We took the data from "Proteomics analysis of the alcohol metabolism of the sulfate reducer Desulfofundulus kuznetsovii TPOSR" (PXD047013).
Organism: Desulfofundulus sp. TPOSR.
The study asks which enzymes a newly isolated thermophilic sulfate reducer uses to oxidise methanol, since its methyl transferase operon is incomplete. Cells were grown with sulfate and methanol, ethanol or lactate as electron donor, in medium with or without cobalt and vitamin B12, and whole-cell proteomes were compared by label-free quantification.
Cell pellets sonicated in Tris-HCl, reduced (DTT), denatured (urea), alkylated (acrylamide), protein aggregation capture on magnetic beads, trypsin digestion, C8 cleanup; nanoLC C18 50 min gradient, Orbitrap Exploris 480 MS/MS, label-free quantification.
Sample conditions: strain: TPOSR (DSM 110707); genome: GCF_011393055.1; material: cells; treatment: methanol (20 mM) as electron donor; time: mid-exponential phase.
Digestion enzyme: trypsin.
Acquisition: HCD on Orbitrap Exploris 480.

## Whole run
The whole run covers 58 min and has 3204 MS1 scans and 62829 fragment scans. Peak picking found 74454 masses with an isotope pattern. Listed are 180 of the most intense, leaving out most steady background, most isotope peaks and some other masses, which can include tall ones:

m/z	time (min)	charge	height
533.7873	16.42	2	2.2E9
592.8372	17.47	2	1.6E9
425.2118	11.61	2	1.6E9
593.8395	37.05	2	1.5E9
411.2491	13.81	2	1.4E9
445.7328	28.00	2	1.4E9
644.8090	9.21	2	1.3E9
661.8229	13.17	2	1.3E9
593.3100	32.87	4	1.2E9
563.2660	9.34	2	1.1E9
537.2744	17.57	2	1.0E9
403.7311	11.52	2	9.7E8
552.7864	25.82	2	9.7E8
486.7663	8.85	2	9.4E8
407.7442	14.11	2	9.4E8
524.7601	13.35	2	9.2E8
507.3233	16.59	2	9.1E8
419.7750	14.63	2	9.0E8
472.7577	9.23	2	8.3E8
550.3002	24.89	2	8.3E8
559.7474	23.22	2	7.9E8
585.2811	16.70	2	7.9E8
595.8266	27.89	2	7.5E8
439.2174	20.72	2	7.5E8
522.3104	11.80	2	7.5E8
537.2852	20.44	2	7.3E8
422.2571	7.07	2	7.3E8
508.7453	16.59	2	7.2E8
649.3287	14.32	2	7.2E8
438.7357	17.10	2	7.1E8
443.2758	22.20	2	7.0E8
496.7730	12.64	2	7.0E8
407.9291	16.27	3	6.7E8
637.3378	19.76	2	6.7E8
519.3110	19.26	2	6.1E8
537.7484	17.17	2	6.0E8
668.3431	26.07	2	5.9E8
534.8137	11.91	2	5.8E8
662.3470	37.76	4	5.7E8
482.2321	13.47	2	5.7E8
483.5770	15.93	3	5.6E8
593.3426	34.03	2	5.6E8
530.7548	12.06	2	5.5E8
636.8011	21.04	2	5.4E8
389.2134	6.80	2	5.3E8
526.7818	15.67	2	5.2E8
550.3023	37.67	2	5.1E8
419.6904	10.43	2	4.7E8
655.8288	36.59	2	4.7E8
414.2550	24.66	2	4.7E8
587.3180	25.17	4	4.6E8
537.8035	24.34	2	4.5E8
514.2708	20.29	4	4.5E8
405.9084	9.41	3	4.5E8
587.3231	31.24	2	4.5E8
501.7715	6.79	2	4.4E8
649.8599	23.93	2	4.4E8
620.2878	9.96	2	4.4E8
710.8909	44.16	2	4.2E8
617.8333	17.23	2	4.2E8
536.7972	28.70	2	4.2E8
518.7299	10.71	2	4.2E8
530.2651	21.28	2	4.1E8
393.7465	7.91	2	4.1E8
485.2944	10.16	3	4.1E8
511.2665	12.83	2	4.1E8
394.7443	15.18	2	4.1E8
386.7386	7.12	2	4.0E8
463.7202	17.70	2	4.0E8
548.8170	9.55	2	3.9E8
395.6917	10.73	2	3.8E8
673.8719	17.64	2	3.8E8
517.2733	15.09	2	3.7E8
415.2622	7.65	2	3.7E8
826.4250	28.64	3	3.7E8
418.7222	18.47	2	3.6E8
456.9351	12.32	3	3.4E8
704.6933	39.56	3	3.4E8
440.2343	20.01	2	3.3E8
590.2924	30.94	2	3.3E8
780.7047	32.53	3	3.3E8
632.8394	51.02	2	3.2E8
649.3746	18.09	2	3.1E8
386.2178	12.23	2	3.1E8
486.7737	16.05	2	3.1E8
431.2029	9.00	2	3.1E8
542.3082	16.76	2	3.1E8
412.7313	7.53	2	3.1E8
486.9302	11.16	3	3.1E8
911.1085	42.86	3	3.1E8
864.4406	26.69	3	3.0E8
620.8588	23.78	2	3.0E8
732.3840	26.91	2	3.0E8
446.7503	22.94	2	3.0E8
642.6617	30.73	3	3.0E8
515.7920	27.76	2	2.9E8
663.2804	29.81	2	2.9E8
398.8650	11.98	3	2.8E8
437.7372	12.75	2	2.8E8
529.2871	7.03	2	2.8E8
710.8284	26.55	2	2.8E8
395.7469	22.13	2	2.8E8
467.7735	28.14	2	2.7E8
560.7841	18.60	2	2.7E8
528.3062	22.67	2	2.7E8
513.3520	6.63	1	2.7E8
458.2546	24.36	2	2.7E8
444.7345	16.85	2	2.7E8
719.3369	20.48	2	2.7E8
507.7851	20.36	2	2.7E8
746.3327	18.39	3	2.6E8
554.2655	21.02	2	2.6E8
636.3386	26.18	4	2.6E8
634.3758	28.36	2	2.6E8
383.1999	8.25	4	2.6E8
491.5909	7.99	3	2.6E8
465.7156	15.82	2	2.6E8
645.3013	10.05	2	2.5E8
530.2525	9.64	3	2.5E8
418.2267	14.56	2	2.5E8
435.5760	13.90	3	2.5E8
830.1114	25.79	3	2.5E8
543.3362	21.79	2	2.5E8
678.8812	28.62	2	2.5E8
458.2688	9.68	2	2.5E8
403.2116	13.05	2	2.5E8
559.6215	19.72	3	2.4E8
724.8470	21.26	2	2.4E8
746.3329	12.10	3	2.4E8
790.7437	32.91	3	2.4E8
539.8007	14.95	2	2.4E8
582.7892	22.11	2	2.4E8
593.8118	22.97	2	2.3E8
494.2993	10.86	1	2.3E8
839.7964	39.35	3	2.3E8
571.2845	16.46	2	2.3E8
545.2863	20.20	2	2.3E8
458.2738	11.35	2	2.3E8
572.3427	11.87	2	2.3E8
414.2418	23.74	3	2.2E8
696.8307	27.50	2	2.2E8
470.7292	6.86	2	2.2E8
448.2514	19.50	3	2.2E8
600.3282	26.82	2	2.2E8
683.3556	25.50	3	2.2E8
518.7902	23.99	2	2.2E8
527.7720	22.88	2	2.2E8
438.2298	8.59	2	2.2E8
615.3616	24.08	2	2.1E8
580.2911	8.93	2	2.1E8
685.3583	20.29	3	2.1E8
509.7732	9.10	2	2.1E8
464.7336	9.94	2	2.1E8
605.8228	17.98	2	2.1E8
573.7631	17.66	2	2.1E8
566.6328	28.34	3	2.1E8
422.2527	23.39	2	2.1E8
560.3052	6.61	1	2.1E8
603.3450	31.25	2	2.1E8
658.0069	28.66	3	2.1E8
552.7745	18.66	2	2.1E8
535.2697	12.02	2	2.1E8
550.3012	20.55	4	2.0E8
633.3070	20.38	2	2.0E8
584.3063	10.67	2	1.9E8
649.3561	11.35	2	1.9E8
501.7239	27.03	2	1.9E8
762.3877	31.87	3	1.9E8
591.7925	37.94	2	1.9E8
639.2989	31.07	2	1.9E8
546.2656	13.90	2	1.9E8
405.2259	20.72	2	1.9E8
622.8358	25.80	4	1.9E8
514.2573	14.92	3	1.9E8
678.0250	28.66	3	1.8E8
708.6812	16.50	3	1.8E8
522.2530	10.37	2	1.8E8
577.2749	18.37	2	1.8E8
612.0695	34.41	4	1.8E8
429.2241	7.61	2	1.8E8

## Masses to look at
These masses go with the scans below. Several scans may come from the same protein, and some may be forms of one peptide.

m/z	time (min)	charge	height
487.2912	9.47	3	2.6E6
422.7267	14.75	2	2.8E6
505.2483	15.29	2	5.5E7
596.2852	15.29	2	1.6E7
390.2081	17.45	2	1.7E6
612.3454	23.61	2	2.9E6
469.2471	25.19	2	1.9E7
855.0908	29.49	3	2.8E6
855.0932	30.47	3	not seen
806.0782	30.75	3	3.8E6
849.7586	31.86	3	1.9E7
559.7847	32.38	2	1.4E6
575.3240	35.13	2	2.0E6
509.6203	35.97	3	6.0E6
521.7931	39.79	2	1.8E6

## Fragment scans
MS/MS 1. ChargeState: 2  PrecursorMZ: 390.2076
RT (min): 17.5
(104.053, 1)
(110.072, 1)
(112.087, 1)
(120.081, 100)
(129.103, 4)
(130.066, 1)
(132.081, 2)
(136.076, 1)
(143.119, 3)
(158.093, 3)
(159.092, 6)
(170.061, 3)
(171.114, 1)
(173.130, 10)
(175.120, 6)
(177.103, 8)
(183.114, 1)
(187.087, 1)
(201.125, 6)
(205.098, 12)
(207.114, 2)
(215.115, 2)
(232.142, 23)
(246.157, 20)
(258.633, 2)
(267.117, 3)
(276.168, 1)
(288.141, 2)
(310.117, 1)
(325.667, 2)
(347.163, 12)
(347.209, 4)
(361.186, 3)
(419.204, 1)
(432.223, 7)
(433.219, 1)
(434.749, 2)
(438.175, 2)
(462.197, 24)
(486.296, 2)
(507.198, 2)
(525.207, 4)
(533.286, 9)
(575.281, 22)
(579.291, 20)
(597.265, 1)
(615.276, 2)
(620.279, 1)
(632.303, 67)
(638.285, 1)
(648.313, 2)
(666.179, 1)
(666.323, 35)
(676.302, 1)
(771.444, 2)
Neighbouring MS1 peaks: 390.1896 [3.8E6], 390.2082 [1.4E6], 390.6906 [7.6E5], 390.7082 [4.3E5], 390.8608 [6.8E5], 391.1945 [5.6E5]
Ranked matches:
#1 ISFADAR (99%)
Protein: DUF3866 domain-containing protein (SAMN02745219_02234, A0A1M6I7I0, Desulfofundulus thermosubterraneus)
Peaks accounted for: 120.08 [immonium F], 666.32 [y6], 579.29 [y5], 246.16 [y2], 173.13 [a2], 432.22 [y4], 201.13 [b2], 175.12 [y1], 361.19 [y3], 158.09 [y1-NH3], 648.31 [y6-H2O], 183.11 [b2-H2O], 112.09 [immonium R-NH3]

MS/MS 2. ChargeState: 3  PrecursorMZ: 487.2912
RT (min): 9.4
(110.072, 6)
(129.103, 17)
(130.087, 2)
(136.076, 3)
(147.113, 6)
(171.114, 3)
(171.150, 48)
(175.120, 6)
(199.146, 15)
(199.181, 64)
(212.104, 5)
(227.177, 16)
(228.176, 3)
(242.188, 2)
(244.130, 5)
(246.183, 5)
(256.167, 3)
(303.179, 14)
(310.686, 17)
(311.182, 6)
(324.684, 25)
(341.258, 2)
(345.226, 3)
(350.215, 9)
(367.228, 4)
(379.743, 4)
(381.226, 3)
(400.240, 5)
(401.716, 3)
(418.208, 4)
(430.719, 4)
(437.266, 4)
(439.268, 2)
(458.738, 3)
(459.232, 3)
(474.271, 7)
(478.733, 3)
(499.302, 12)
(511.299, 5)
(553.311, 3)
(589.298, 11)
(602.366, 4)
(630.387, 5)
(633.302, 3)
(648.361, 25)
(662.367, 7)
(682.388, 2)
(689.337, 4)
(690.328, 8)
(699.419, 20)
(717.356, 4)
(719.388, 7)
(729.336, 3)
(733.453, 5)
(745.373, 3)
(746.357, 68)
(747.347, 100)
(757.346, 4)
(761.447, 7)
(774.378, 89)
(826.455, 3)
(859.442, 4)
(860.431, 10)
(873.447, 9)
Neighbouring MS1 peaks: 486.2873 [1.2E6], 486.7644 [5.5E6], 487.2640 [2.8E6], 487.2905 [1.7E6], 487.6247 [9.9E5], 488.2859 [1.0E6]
Ranked matches:
#1 GTRPVHIPNVKNK (90%)
Protein: Carbon monoxide dehydrogenase (SAMN02745219_00981, A0A1M6DNC7, Desulfofundulus thermosubterraneus)
Peaks accounted for: 648.36 [b6], 324.68 [b6++], 699.42 [y6], 129.10 [y1-H2O], 350.22 [y6++], 761.45 [b7], 147.11 [y1], 110.07 [immonium H], 511.30 [b5], 733.45 [a7], 244.13 [y2-NH3], 602.37 [y5], 381.23 [b7++], 682.39 [y6-NH3], 130.09 [y1-NH3]

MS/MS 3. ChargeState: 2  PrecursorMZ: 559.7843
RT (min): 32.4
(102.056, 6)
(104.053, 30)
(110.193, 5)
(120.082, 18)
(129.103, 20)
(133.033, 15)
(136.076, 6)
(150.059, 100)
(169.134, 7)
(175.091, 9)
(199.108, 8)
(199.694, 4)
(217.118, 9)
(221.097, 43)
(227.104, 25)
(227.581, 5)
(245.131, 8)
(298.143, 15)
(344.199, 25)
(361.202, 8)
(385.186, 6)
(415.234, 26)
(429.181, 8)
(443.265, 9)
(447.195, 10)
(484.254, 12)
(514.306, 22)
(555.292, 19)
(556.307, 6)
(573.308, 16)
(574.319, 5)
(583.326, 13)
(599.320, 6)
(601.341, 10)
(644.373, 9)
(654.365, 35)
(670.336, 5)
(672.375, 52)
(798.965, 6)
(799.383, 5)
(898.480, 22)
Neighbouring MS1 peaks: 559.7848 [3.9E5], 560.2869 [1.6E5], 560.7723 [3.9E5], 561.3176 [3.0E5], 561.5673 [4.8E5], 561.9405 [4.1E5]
Ranked matches:
#1 VPFVASAPEAM (98%)
Protein: Carbon monoxide dehydrogenase (SAMN02745219_00981, A0A1M6DNC7, Desulfofundulus thermosubterraneus)
Peaks accounted for: 150.06 [y1], 672.38 [b7], 221.10 [y2], 654.37 [b7-H2O], 104.05 [immonium M], 415.23 [PFVA internal], 344.20 [b3], 227.10 [PE internal], 898.48 [b9], 514.31 [b5], 120.08 [immonium F], 573.31 [PFVASA internal], 298.14 [APE internal], 583.33 [b6-H2O], 447.20 [y4], 601.34 [b6], 443.27 [b4], 199.11 [PE-CO internal], 429.18 [y4-H2O], 245.13 [PF internal], 169.13 [a2], 102.06 [immonium E]

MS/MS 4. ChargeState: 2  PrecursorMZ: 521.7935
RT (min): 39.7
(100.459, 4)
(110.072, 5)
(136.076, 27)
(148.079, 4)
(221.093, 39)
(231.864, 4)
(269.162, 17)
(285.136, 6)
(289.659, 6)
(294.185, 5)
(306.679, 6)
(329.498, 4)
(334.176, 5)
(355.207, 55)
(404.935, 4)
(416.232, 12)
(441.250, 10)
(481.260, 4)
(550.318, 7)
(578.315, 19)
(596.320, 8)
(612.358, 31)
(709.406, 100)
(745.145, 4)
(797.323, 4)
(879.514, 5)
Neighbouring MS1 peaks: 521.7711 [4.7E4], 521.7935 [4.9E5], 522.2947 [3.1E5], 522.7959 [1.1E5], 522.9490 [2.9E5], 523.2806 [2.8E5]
Ranked matches:
#1 YGLPPVFHI (99%)
Protein: Carbon monoxide dehydrogenase (SAMN02745219_00981, A0A1M6DNC7, Desulfofundulus thermosubterraneus)
Peaks accounted for: 709.41 [y6], 355.21 [y6++], 221.09 [b2], 612.36 [y5], 136.08 [immonium Y], 578.32 [PPVFH internal], 269.16 [y2], 416.23 [y3], 441.25 [PPVF internal], 306.68 [y5++], 285.14 [FH internal], 110.07 [immonium H], 879.51 [y8], 334.18 [b3], 481.26 [PVFH internal]

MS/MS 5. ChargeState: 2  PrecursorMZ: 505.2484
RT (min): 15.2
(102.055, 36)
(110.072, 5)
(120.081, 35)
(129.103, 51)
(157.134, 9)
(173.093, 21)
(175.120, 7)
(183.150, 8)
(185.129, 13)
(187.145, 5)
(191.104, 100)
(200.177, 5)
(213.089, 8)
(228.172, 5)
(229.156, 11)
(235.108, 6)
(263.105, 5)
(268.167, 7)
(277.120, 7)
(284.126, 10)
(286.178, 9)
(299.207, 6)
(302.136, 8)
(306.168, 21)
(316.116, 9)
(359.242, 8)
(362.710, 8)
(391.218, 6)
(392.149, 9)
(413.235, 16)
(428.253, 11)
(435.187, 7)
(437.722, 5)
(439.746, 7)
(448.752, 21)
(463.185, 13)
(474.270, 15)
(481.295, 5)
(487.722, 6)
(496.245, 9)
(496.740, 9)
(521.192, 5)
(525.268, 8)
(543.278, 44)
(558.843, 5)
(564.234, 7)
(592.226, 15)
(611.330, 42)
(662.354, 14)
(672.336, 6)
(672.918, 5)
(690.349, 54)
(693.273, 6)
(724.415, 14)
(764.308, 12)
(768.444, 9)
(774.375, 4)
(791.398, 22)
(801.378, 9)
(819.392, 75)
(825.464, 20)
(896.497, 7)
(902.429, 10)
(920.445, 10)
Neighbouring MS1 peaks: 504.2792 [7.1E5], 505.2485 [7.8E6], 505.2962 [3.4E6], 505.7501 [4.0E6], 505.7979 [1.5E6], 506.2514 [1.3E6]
Ranked matches:
#1 KVAEDFETA (99%)
Protein: Carbon monoxide dehydrogenase (SAMN02745219_00981, A0A1M6DNC7, Desulfofundulus thermosubterraneus)
Peaks accounted for: 191.10 [y2], 819.39 [b7], 690.35 [b6], 543.28 [b5], 102.06 [immonium E], 120.08 [immonium F], 791.40 [a7], 173.09 [y2-H2O], 662.35 [a6], 463.19 [AEDF internal], 764.31 [y7-H2O], 428.25 [b4], 902.43 [b8-H2O], 920.45 [b8], 496.25 [precursor-H2O++], 316.12 [AED internal], 392.15 [EDF internal], 496.74 [precursor-NH3++], 801.38 [b7-H2O], 302.14 [y3-H2O], 525.27 [b5-H2O], 277.12 [FE internal], 564.23 [y5-H2O], 672.34 [b6-H2O], 693.27 [y6-H2O], 299.21 [b3], 235.11 [DF-CO internal], 228.17 [b2], 263.11 [DF internal], 200.18 [a2], 521.19 [EDFE internal]

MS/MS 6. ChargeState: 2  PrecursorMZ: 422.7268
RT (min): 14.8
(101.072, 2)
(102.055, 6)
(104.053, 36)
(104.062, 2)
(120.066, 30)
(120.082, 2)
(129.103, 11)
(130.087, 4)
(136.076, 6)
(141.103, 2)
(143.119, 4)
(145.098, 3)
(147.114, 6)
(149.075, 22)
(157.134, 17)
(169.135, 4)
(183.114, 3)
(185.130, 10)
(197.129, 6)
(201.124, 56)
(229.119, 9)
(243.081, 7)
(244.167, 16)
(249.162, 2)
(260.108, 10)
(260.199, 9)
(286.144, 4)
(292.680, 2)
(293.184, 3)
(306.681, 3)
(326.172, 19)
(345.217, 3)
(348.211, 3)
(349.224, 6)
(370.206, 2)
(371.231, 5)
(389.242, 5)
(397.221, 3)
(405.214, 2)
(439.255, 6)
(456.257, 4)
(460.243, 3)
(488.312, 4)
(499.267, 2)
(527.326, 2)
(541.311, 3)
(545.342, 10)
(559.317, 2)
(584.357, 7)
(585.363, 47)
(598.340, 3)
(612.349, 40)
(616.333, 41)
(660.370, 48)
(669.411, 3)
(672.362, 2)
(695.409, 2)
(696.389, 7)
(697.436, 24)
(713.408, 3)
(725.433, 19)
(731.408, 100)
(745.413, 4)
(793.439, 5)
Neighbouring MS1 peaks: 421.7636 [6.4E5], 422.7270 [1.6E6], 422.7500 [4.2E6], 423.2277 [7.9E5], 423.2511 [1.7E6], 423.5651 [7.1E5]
Ranked matches:
#1 DLGVDTPK (90%)
Protein: Carbon monoxide dehydrogenase (SAMN02745219_00981, A0A1M6DNC7, Desulfofundulus thermosubterraneus)
Peaks accounted for: 201.12 [a2], 616.33 [y6], 244.17 [y2], 129.10 [y1-H2O], 229.12 [b2], 147.11 [y1], 130.09 [y1-NH3], 286.14 [b3], 460.24 [y4], 345.22 [y3], 559.32 [y5]

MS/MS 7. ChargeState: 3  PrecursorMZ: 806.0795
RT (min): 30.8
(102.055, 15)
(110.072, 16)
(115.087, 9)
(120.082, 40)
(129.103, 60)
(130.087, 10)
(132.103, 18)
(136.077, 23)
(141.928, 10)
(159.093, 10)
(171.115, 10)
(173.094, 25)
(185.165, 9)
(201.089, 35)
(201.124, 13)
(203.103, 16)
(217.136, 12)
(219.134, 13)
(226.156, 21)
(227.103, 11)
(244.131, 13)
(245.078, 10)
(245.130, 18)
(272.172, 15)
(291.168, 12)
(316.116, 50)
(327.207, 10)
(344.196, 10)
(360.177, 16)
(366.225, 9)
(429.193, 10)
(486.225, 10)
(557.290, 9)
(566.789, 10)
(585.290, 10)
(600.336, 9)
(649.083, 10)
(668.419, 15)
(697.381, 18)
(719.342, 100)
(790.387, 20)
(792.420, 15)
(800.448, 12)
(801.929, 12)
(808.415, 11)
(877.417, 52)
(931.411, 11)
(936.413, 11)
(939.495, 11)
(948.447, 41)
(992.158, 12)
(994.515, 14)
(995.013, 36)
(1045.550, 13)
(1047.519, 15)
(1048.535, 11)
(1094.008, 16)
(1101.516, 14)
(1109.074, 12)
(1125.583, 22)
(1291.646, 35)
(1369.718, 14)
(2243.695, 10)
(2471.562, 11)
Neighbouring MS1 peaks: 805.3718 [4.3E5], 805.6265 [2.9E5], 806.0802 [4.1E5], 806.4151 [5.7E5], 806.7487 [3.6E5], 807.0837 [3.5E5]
Ranked matches:
#1 AEDLGVDTPKVPFVASAPEAMSGK (99%)
Protein: Carbon monoxide dehydrogenase (SAMN02745219_00981, A0A1M6DNC7, Desulfofundulus thermosubterraneus)
Peaks accounted for: 719.34 [y7], 129.10 [y1-H2O], 877.42 [y9], 316.12 [b3], 948.45 [y10], 120.08 [immonium F], 1291.65 [y13], 201.09 [b2], 173.09 [a2], 1125.58 [b11], 226.16 [PK internal], 790.39 [y8], 245.13 [PF internal], 360.18 [y7++], 1047.52 [y11], 668.42 [PKVPFV internal], 102.06 [immonium E], 1369.72 [b13], 994.52 [y20++], 217.14 [PF-CO internal], 291.17 [y3], 931.41 [y10-NH3], 227.10 [PE internal], 245.08 [ED internal], 585.29 [b6], 171.12 [LG internal], 327.21 [TPK internal], 429.19 [b4], 130.09 [y1-NH3], 486.23 [b5]

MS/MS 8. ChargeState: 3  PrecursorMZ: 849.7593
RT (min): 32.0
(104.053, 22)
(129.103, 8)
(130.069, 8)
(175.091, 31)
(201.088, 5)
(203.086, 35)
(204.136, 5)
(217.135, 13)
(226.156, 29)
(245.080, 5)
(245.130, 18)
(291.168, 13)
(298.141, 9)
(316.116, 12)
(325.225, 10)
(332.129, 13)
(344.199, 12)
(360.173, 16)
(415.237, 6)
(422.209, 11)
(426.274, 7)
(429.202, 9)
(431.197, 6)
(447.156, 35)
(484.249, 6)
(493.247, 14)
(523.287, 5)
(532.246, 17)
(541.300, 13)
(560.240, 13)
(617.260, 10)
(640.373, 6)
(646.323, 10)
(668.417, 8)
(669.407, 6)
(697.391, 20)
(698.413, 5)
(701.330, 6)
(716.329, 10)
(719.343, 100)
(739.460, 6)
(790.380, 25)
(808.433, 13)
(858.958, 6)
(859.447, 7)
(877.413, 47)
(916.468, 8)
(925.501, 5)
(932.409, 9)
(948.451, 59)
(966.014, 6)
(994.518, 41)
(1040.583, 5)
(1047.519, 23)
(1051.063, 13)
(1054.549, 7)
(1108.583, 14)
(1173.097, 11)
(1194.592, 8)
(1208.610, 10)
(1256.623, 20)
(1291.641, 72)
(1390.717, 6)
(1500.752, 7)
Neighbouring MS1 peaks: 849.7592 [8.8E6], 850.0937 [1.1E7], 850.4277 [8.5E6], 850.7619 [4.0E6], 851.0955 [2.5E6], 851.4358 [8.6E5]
Compared with scan 7, the neutral mass is about 131.04 Da heavier. The peaks in common include scan 7's y7, y7++, y8, y9, y10, y11, y13 and y20++. Moved by the same mass: that scan's b2 to 332.13 (b3 here), b3 to 447.16 (b4 here), b4 to 560.24 (b5 here), b5 to 617.26 (b6 here), b6 to 716.33 (b7 here).
Ranked matches:
#1 MAEDLGVDTPKVPFVASAPEAMSGK (99%)
Protein: Carbon monoxide dehydrogenase (SAMN02745219_00981, A0A1M6DNC7, Desulfofundulus thermosubterraneus)
Peaks accounted for: 719.34 [y7], 1291.64 [y13], 948.45 [y10], 877.41 [y9], 994.52 [y20++], 203.09 [b2], 447.16 [b4], 175.09 [a2], 226.16 [PK internal], 790.38 [y8], 1047.52 [y11], 104.05 [immonium M], 1256.62 [b12], 245.13 [PF internal], 532.25 [a5], 360.17 [y7++], 493.25 [y5], 1108.58 [y22++], 217.14 [PF-CO internal], 332.13 [b3], 560.24 [b5], 1051.06 [y21++], 291.17 [y3], 808.43 [y16++], 344.20 [VPF internal], 316.12 [AED internal], 1173.10 [y23++], 422.21 [y4], 325.23 [PKV internal], 716.33 [b7], 617.26 [b6], 1208.61 [y24++], 646.32 [y13++], 932.41 [b9], 429.20 [AEDL internal], 298.14 [APE internal], 916.47 [y18++], 668.42 [PKVPFV internal], 129.10 [y1-H2O], 1194.59 [y12], 426.27 [TPKV internal], 1500.75 [b14], 966.01 [y19++], 858.96 [y17++], 415.24 [PFVA internal], 701.33 [y7-H2O], 1390.72 [y14], 201.09 [AE internal], 204.14 [y2], 245.08 [ED internal]

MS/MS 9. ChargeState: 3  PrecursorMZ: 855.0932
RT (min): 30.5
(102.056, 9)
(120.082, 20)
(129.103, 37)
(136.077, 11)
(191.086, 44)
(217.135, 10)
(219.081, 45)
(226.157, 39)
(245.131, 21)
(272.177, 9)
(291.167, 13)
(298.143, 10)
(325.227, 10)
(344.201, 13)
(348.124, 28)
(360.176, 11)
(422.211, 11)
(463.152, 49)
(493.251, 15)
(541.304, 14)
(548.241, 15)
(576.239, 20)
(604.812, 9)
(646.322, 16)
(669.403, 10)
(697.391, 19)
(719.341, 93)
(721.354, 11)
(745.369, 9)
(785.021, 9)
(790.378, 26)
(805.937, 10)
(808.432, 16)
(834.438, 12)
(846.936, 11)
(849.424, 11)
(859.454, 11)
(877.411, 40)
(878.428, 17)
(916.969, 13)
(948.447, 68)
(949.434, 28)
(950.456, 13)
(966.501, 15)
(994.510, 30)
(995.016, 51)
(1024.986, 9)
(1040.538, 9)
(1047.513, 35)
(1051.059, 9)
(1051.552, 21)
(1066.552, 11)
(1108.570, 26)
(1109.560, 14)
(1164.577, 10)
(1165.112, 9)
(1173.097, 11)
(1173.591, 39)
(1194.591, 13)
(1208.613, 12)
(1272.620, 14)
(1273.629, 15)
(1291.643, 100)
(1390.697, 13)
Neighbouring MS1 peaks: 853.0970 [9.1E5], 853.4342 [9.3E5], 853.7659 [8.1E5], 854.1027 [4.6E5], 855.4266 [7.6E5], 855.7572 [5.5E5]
Relative to scan 8, the neutral mass is about 16.00 Da heavier. Recurring here: that scan's y13++, y14, y16++, y20++, y21++, y22++, y23++ and y24++. Shifted by that mass: scan 8's b2 to 219.08, b3 to 348.12, b4 to 463.15, b5 to 576.24, b12 to 1272.62.
Ranked matches:
#1 M(ox)AEDLGVDTPKVPFVASAPEAMSGK (99%)
Protein: Carbon monoxide dehydrogenase (SAMN02745219_00981, A0A1M6DNC7, Desulfofundulus thermosubterraneus)
Peaks accounted for: 1291.64 [y13], 719.34 [y7], 948.45 [y10], 995.02 [y20++ iso1], 463.15 [b4], 219.08 [b2], 191.09 [a2], 877.41 [y9], 226.16 [PK internal], 129.10 [y1-H2O], 1047.51 [y11], 994.51 [y20++], 348.12 [b3], 1108.57 [y22++], 790.38 [y8], 1051.55 [y21++ iso1], 245.13 [PF internal], 576.24 [b5], 120.08 [immonium F], 878.43 [b17-H2O++], 808.43 [y16++], 646.32 [y13++], 548.24 [a5], 493.25 [y5], 1273.63 [y13-H2O], 1272.62 [b12], 1109.56 [b11-CH4SO], 344.20 [VPF internal], 291.17 [y3], 1194.59 [y12], 1390.70 [y14], 1208.61 [y24++], 360.18 [y7++], 849.42 [precursor-NH3+++], 1173.10 [y23++], 422.21 [y4], 325.23 [PKV internal], 217.14 [PF-CO internal], 1164.58 [y23-NH3++], 298.14 [APE internal], 1051.06 [y21++], 102.06 [immonium E]

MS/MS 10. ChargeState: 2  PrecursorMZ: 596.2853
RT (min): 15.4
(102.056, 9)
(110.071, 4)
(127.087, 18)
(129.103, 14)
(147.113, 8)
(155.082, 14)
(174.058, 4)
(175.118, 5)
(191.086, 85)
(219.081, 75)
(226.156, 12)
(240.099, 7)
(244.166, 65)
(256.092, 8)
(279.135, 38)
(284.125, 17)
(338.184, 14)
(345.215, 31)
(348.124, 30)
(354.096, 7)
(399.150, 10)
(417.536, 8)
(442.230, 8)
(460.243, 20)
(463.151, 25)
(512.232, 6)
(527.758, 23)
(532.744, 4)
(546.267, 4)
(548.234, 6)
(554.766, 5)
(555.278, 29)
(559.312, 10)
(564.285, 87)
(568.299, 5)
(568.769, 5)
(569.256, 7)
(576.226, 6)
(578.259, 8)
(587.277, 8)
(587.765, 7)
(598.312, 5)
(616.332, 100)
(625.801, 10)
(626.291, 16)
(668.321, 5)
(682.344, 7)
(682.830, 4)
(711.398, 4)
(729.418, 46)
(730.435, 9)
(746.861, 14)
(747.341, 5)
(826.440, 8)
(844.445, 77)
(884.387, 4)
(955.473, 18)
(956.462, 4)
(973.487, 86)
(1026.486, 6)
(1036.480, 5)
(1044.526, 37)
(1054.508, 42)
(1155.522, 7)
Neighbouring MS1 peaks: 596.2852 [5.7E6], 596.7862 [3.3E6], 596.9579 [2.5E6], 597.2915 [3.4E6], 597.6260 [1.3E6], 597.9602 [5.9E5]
Against scan 9, the neutral mass is about 1371.70 Da lighter. Recurring here: that scan's b2, b3 and b4.
Ranked matches:
#1 M(ox)AEDLGVDTPK (99%)
Protein: Carbon monoxide dehydrogenase (SAMN02745219_00981, A0A1M6DNC7, Desulfofundulus thermosubterraneus)
Peaks accounted for: 616.33 [y6], 564.29 [precursor-CH4SO++], 973.49 [y9], 191.09 [a2], 844.45 [y8], 219.08 [b2], 244.17 [y2], 729.42 [y7], 1044.53 [y10], 345.22 [y3], 348.12 [b3], 463.15 [b4], 460.24 [y4], 955.47 [y9-H2O], 284.13 [b3-CH4SO], 155.08 [b2-CH4SO], 129.10 [y1-H2O], 226.16 [y2-H2O], 559.31 [y5], 399.15 [b4-CH4SO], 102.06 [immonium E], 442.23 [y4-H2O], 587.28 [precursor-H2O++], 826.44 [y8-H2O], 147.11 [y1], 587.77 [precursor-NH3++], 569.26 [b6-CH4SO], 956.46 [y9-NH3]

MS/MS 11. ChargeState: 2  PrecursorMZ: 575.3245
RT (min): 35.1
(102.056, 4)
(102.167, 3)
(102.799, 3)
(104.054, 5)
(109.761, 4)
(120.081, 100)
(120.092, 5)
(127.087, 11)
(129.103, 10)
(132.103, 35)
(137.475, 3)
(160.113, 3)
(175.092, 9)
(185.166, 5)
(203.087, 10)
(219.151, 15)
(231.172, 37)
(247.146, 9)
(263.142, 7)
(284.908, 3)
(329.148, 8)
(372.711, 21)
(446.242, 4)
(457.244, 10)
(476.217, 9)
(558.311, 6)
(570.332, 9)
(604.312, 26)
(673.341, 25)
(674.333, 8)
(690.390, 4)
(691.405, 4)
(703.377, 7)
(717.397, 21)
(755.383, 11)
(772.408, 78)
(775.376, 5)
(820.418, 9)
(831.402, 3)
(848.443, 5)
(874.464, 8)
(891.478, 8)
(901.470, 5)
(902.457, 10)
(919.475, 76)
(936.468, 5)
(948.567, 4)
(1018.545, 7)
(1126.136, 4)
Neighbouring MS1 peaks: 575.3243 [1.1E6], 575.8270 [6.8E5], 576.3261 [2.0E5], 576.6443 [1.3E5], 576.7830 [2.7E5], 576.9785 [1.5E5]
Ranked matches:
#1 AMLKNDVFVI (99%)
Protein: Carbon monoxide dehydrogenase (SAMN02745219_00981, A0A1M6DNC7, Desulfofundulus thermosubterraneus)
Peaks accounted for: 120.08 [immonium F], 772.41 [b7], 919.48 [b8], 231.17 [y2], 132.10 [y1], 673.34 [b6], 219.15 [VF-CO internal], 755.38 [b7-NH3], 203.09 [b2], 457.24 [KNDV internal], 902.46 [b8-NH3], 476.22 [NDVF internal], 175.09 [a2], 247.15 [VF internal], 329.15 [NDV internal], 891.48 [a8], 1018.55 [b9], 558.31 [b5], 104.05 [immonium M], 901.47 [b8-H2O]

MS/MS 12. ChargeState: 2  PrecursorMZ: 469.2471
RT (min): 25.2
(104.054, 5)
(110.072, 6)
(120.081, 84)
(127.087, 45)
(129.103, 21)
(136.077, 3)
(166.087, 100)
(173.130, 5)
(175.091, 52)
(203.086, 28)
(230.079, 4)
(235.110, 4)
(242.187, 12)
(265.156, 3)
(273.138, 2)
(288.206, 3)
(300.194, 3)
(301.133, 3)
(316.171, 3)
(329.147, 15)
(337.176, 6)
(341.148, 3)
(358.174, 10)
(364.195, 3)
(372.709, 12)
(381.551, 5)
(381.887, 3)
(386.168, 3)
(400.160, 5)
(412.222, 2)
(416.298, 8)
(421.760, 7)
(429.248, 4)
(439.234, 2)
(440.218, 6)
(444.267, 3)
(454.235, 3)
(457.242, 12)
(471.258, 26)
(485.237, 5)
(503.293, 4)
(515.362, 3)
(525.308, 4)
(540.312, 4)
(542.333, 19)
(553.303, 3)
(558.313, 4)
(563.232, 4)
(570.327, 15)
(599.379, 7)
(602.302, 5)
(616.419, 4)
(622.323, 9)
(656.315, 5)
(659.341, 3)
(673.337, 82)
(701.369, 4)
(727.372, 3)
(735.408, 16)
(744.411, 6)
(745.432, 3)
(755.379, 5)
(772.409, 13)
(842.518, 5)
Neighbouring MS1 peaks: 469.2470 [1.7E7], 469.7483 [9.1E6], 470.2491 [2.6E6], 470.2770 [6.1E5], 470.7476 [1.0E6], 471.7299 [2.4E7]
Against scan 11, the neutral mass is about 212.15 Da lighter. Shared peaks include that scan's b2, b5, b6 and b7.
Ranked matches:
#1 AMLKNDVF (98%)
Protein: Carbon monoxide dehydrogenase (SAMN02745219_00981, A0A1M6DNC7, Desulfofundulus thermosubterraneus)
Peaks accounted for: 166.09 [y1], 120.08 [immonium F], 673.34 [b6], 175.09 [a2], 203.09 [b2], 471.26 [LKND internal], 735.41 [y6], 329.15 [NDV internal], 772.41 [b7], 457.24 [KNDV internal], 242.19 [LK internal], 358.17 [KND internal], 622.32 [y5], 337.18 [b6++], 744.41 [a7], 656.32 [b6-NH3], 755.38 [b7-NH3], 104.05 [immonium M], 230.08 [ND internal], 558.31 [b5], 444.27 [b4], 316.17 [b3], 265.16 [y2]

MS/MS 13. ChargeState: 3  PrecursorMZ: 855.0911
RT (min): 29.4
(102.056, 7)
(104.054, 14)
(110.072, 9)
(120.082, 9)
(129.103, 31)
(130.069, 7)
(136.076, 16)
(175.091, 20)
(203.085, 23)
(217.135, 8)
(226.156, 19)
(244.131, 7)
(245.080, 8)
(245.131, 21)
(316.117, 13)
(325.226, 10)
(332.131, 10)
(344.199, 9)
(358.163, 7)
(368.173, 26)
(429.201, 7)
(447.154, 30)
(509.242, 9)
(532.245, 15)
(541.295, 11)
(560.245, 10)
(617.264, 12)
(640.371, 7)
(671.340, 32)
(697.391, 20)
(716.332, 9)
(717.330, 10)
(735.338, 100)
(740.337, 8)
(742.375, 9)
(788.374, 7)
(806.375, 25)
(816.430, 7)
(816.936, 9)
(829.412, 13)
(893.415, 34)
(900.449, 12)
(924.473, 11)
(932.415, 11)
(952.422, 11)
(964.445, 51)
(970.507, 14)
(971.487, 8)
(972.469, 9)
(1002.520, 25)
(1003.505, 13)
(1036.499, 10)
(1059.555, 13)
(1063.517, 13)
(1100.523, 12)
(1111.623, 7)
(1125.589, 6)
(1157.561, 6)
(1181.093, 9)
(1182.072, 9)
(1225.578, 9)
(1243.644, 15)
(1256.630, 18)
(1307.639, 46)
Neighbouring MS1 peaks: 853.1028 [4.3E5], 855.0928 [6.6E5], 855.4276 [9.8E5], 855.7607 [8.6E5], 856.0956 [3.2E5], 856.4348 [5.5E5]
Relative to scan 8, this peptide measures about 16.00 Da heavier. Shared peaks include that scan's b2, b3, b4, b5, b6, b7, b9 and b12. Shifted by that mass, divided by the ion's charge: scan 8's y5 to 509.24, y7 to 735.34, y7++ to 368.17, y8 to 806.38, y9 to 893.42.
Ranked matches:
#1 MAEDLGVDTPKVPFVASAPEAM(ox)SGK (99%)
Protein: Carbon monoxide dehydrogenase (SAMN02745219_00981, A0A1M6DNC7, Desulfofundulus thermosubterraneus)
Peaks accounted for: 735.34 [y7], 964.45 [y10], 1307.64 [y13], 893.42 [y9], 671.34 [y7-CH4SO], 129.10 [y1-H2O], 447.15 [b4], 368.17 [y7++], 806.38 [y8], 1002.52 [y20++], 203.09 [b2], 245.13 [PF internal], 175.09 [a2], 226.16 [PK internal], 1256.63 [b12], 532.25 [a5], 1243.64 [y13-CH4SO], 104.05 [immonium M], 316.12 [AED internal], 1063.52 [y11], 829.41 [y9-CH4SO], 617.26 [b6], 900.45 [y10-CH4SO], 924.47 [y18++], 932.42 [b9], 560.25 [b5], 717.33 [y7-H2O], 325.23 [PKV internal], 332.13 [b3], 1181.09 [y23++], 742.38 [b14-NH3++], 509.24 [y5], 344.20 [VPF internal], 816.94 [y16++ iso1], 120.08 [immonium F], 716.33 [b7], 217.14 [PF-CO internal], 245.08 [ED internal], 788.37 [y8-H2O], 429.20 [AEDL internal], 358.16 [EDL internal], 816.43 [y16++], 102.06 [immonium E], 1157.56 [b11]

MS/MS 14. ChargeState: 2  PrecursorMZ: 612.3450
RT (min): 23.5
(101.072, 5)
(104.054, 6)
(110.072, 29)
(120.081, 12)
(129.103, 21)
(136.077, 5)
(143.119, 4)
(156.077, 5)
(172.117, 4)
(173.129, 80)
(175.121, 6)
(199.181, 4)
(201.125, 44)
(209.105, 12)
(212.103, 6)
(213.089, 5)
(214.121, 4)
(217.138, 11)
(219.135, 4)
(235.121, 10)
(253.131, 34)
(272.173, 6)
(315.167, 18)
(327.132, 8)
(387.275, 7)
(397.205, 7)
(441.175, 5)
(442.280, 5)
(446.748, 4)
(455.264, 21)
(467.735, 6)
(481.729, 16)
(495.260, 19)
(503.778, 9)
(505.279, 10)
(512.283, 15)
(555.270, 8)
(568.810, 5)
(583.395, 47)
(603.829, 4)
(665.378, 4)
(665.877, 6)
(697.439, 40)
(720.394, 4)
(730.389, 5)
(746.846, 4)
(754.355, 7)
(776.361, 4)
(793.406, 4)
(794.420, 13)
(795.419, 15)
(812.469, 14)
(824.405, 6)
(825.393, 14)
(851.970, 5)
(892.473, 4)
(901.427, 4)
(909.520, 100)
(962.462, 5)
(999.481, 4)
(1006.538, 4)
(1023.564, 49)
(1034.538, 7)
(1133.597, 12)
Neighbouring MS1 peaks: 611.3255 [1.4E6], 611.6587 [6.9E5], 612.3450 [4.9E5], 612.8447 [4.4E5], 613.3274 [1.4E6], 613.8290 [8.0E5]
Ranked matches:
#1 TVNPDNPVRVL (99%)
Protein: Carbon monoxide dehydrogenase (SAMN02745219_00981, A0A1M6DNC7, Desulfofundulus thermosubterraneus)
Peaks accounted for: 909.52 [y8], 173.13 [a2], 1023.56 [y9], 583.40 [y5], 201.13 [b2], 697.44 [y6], 455.26 [y8++], 315.17 [b3], 512.28 [y9++], 812.47 [y7], 327.13 [NPD internal], 387.28 [y3], 212.10 [NP internal], 441.18 [NPDN internal], 213.09 [PD internal], 446.75 [y8-NH3++], 214.12 [VN internal], 1006.54 [y9-NH3], 603.83 [precursor-NH3++]

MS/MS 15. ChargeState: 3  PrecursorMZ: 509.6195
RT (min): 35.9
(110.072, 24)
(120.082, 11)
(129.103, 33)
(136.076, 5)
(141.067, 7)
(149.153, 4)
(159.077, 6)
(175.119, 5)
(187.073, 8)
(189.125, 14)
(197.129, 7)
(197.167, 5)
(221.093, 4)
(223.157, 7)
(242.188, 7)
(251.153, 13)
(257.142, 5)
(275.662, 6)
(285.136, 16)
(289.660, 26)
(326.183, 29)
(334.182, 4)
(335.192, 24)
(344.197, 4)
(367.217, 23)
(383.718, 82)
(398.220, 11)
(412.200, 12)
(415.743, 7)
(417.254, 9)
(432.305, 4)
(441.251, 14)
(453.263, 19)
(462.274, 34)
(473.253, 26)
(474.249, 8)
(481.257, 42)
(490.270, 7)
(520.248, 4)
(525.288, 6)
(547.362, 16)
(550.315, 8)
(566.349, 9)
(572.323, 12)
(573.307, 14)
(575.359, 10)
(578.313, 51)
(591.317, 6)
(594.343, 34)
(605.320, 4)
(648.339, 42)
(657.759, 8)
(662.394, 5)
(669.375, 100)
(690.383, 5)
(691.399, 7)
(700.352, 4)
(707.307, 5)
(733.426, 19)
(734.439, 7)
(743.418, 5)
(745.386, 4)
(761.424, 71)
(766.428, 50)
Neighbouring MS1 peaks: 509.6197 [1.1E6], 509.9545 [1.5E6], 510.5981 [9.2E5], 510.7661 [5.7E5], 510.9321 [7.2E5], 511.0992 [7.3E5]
Ranked matches:
#1 ADLKYGLPPVFHIG (99%)
Protein: Carbon monoxide dehydrogenase (SAMN02745219_00981, A0A1M6DNC7, Desulfofundulus thermosubterraneus)
Peaks accounted for: 669.38 [y6], 383.72 [y7++], 761.42 [b7], 578.31 [PPVFH internal], 766.43 [y7], 481.26 [PVFH internal], 648.34 [b6], 462.27 [LKYG internal], 594.34 [PVFHI internal], 326.18 [y3], 473.25 [y4], 335.19 [y6++], 110.07 [immonium H], 733.43 [a7], 285.14 [FH internal], 189.13 [y2], 441.25 [PPVF internal], 573.31 [b5-H2O], 251.15 [HI internal], 572.32 [y5], 398.22 [FHI internal], 120.08 [immonium F], 187.07 [b2], 242.19 [LK internal], 197.13 [PV internal], 691.40 [PPVFHI internal], 223.16 [HI-CO internal], 159.08 [a2], 591.32 [b5], 743.42 [b7-H2O], 136.08 [immonium Y], 257.14 [FH-CO internal], 344.20 [PVF internal], 221.09 [YG internal]

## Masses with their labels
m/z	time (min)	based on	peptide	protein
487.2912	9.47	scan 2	GTRPVHIPNVKNK	Carbon monoxide dehydrogenase (A0A1M6DNC7)
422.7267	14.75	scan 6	DLGVDTPK	Carbon monoxide dehydrogenase (A0A1M6DNC7)
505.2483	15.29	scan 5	KVAEDFETA	Carbon monoxide dehydrogenase (A0A1M6DNC7)
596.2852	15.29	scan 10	M(ox)AEDLGVDTPK	Carbon monoxide dehydrogenase (A0A1M6DNC7)
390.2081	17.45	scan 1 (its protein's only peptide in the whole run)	ISFADAR	DUF3866 domain-containing protein (A0A1M6I7I0) (rests on one peptide)
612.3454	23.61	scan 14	TVNPDNPVRVL	Carbon monoxide dehydrogenase (A0A1M6DNC7)
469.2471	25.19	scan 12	AMLKNDVF	Carbon monoxide dehydrogenase (A0A1M6DNC7)
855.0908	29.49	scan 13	MAEDLGVDTPKVPFVASAPEAM(ox)SGK	Carbon monoxide dehydrogenase (A0A1M6DNC7)
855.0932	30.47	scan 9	M(ox)AEDLGVDTPKVPFVASAPEAMSGK	Carbon monoxide dehydrogenase (A0A1M6DNC7)
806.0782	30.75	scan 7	AEDLGVDTPKVPFVASAPEAMSGK	Carbon monoxide dehydrogenase (A0A1M6DNC7)
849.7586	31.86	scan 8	MAEDLGVDTPKVPFVASAPEAMSGK	Carbon monoxide dehydrogenase (A0A1M6DNC7)
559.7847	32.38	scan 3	VPFVASAPEAM	Carbon monoxide dehydrogenase (A0A1M6DNC7)
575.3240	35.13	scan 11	AMLKNDVFVI	Carbon monoxide dehydrogenase (A0A1M6DNC7)
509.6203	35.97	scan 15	ADLKYGLPPVFHIG	Carbon monoxide dehydrogenase (A0A1M6DNC7)
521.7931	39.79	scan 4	YGLPPVFHI	Carbon monoxide dehydrogenase (A0A1M6DNC7)

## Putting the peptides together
- Scans 2, 3, 4, 5, 6, 7, 8, 9, 10, 11, 12, 13, 14 and 15: 12 peptides of Carbon monoxide dehydrogenase (SAMN02745219_00981, A0A1M6DNC7, Desulfofundulus thermosubterraneus). These scans cover residues 413-425, 441-451, 486-495, 534-547, 562-586 and 660-668 of its 673 residues.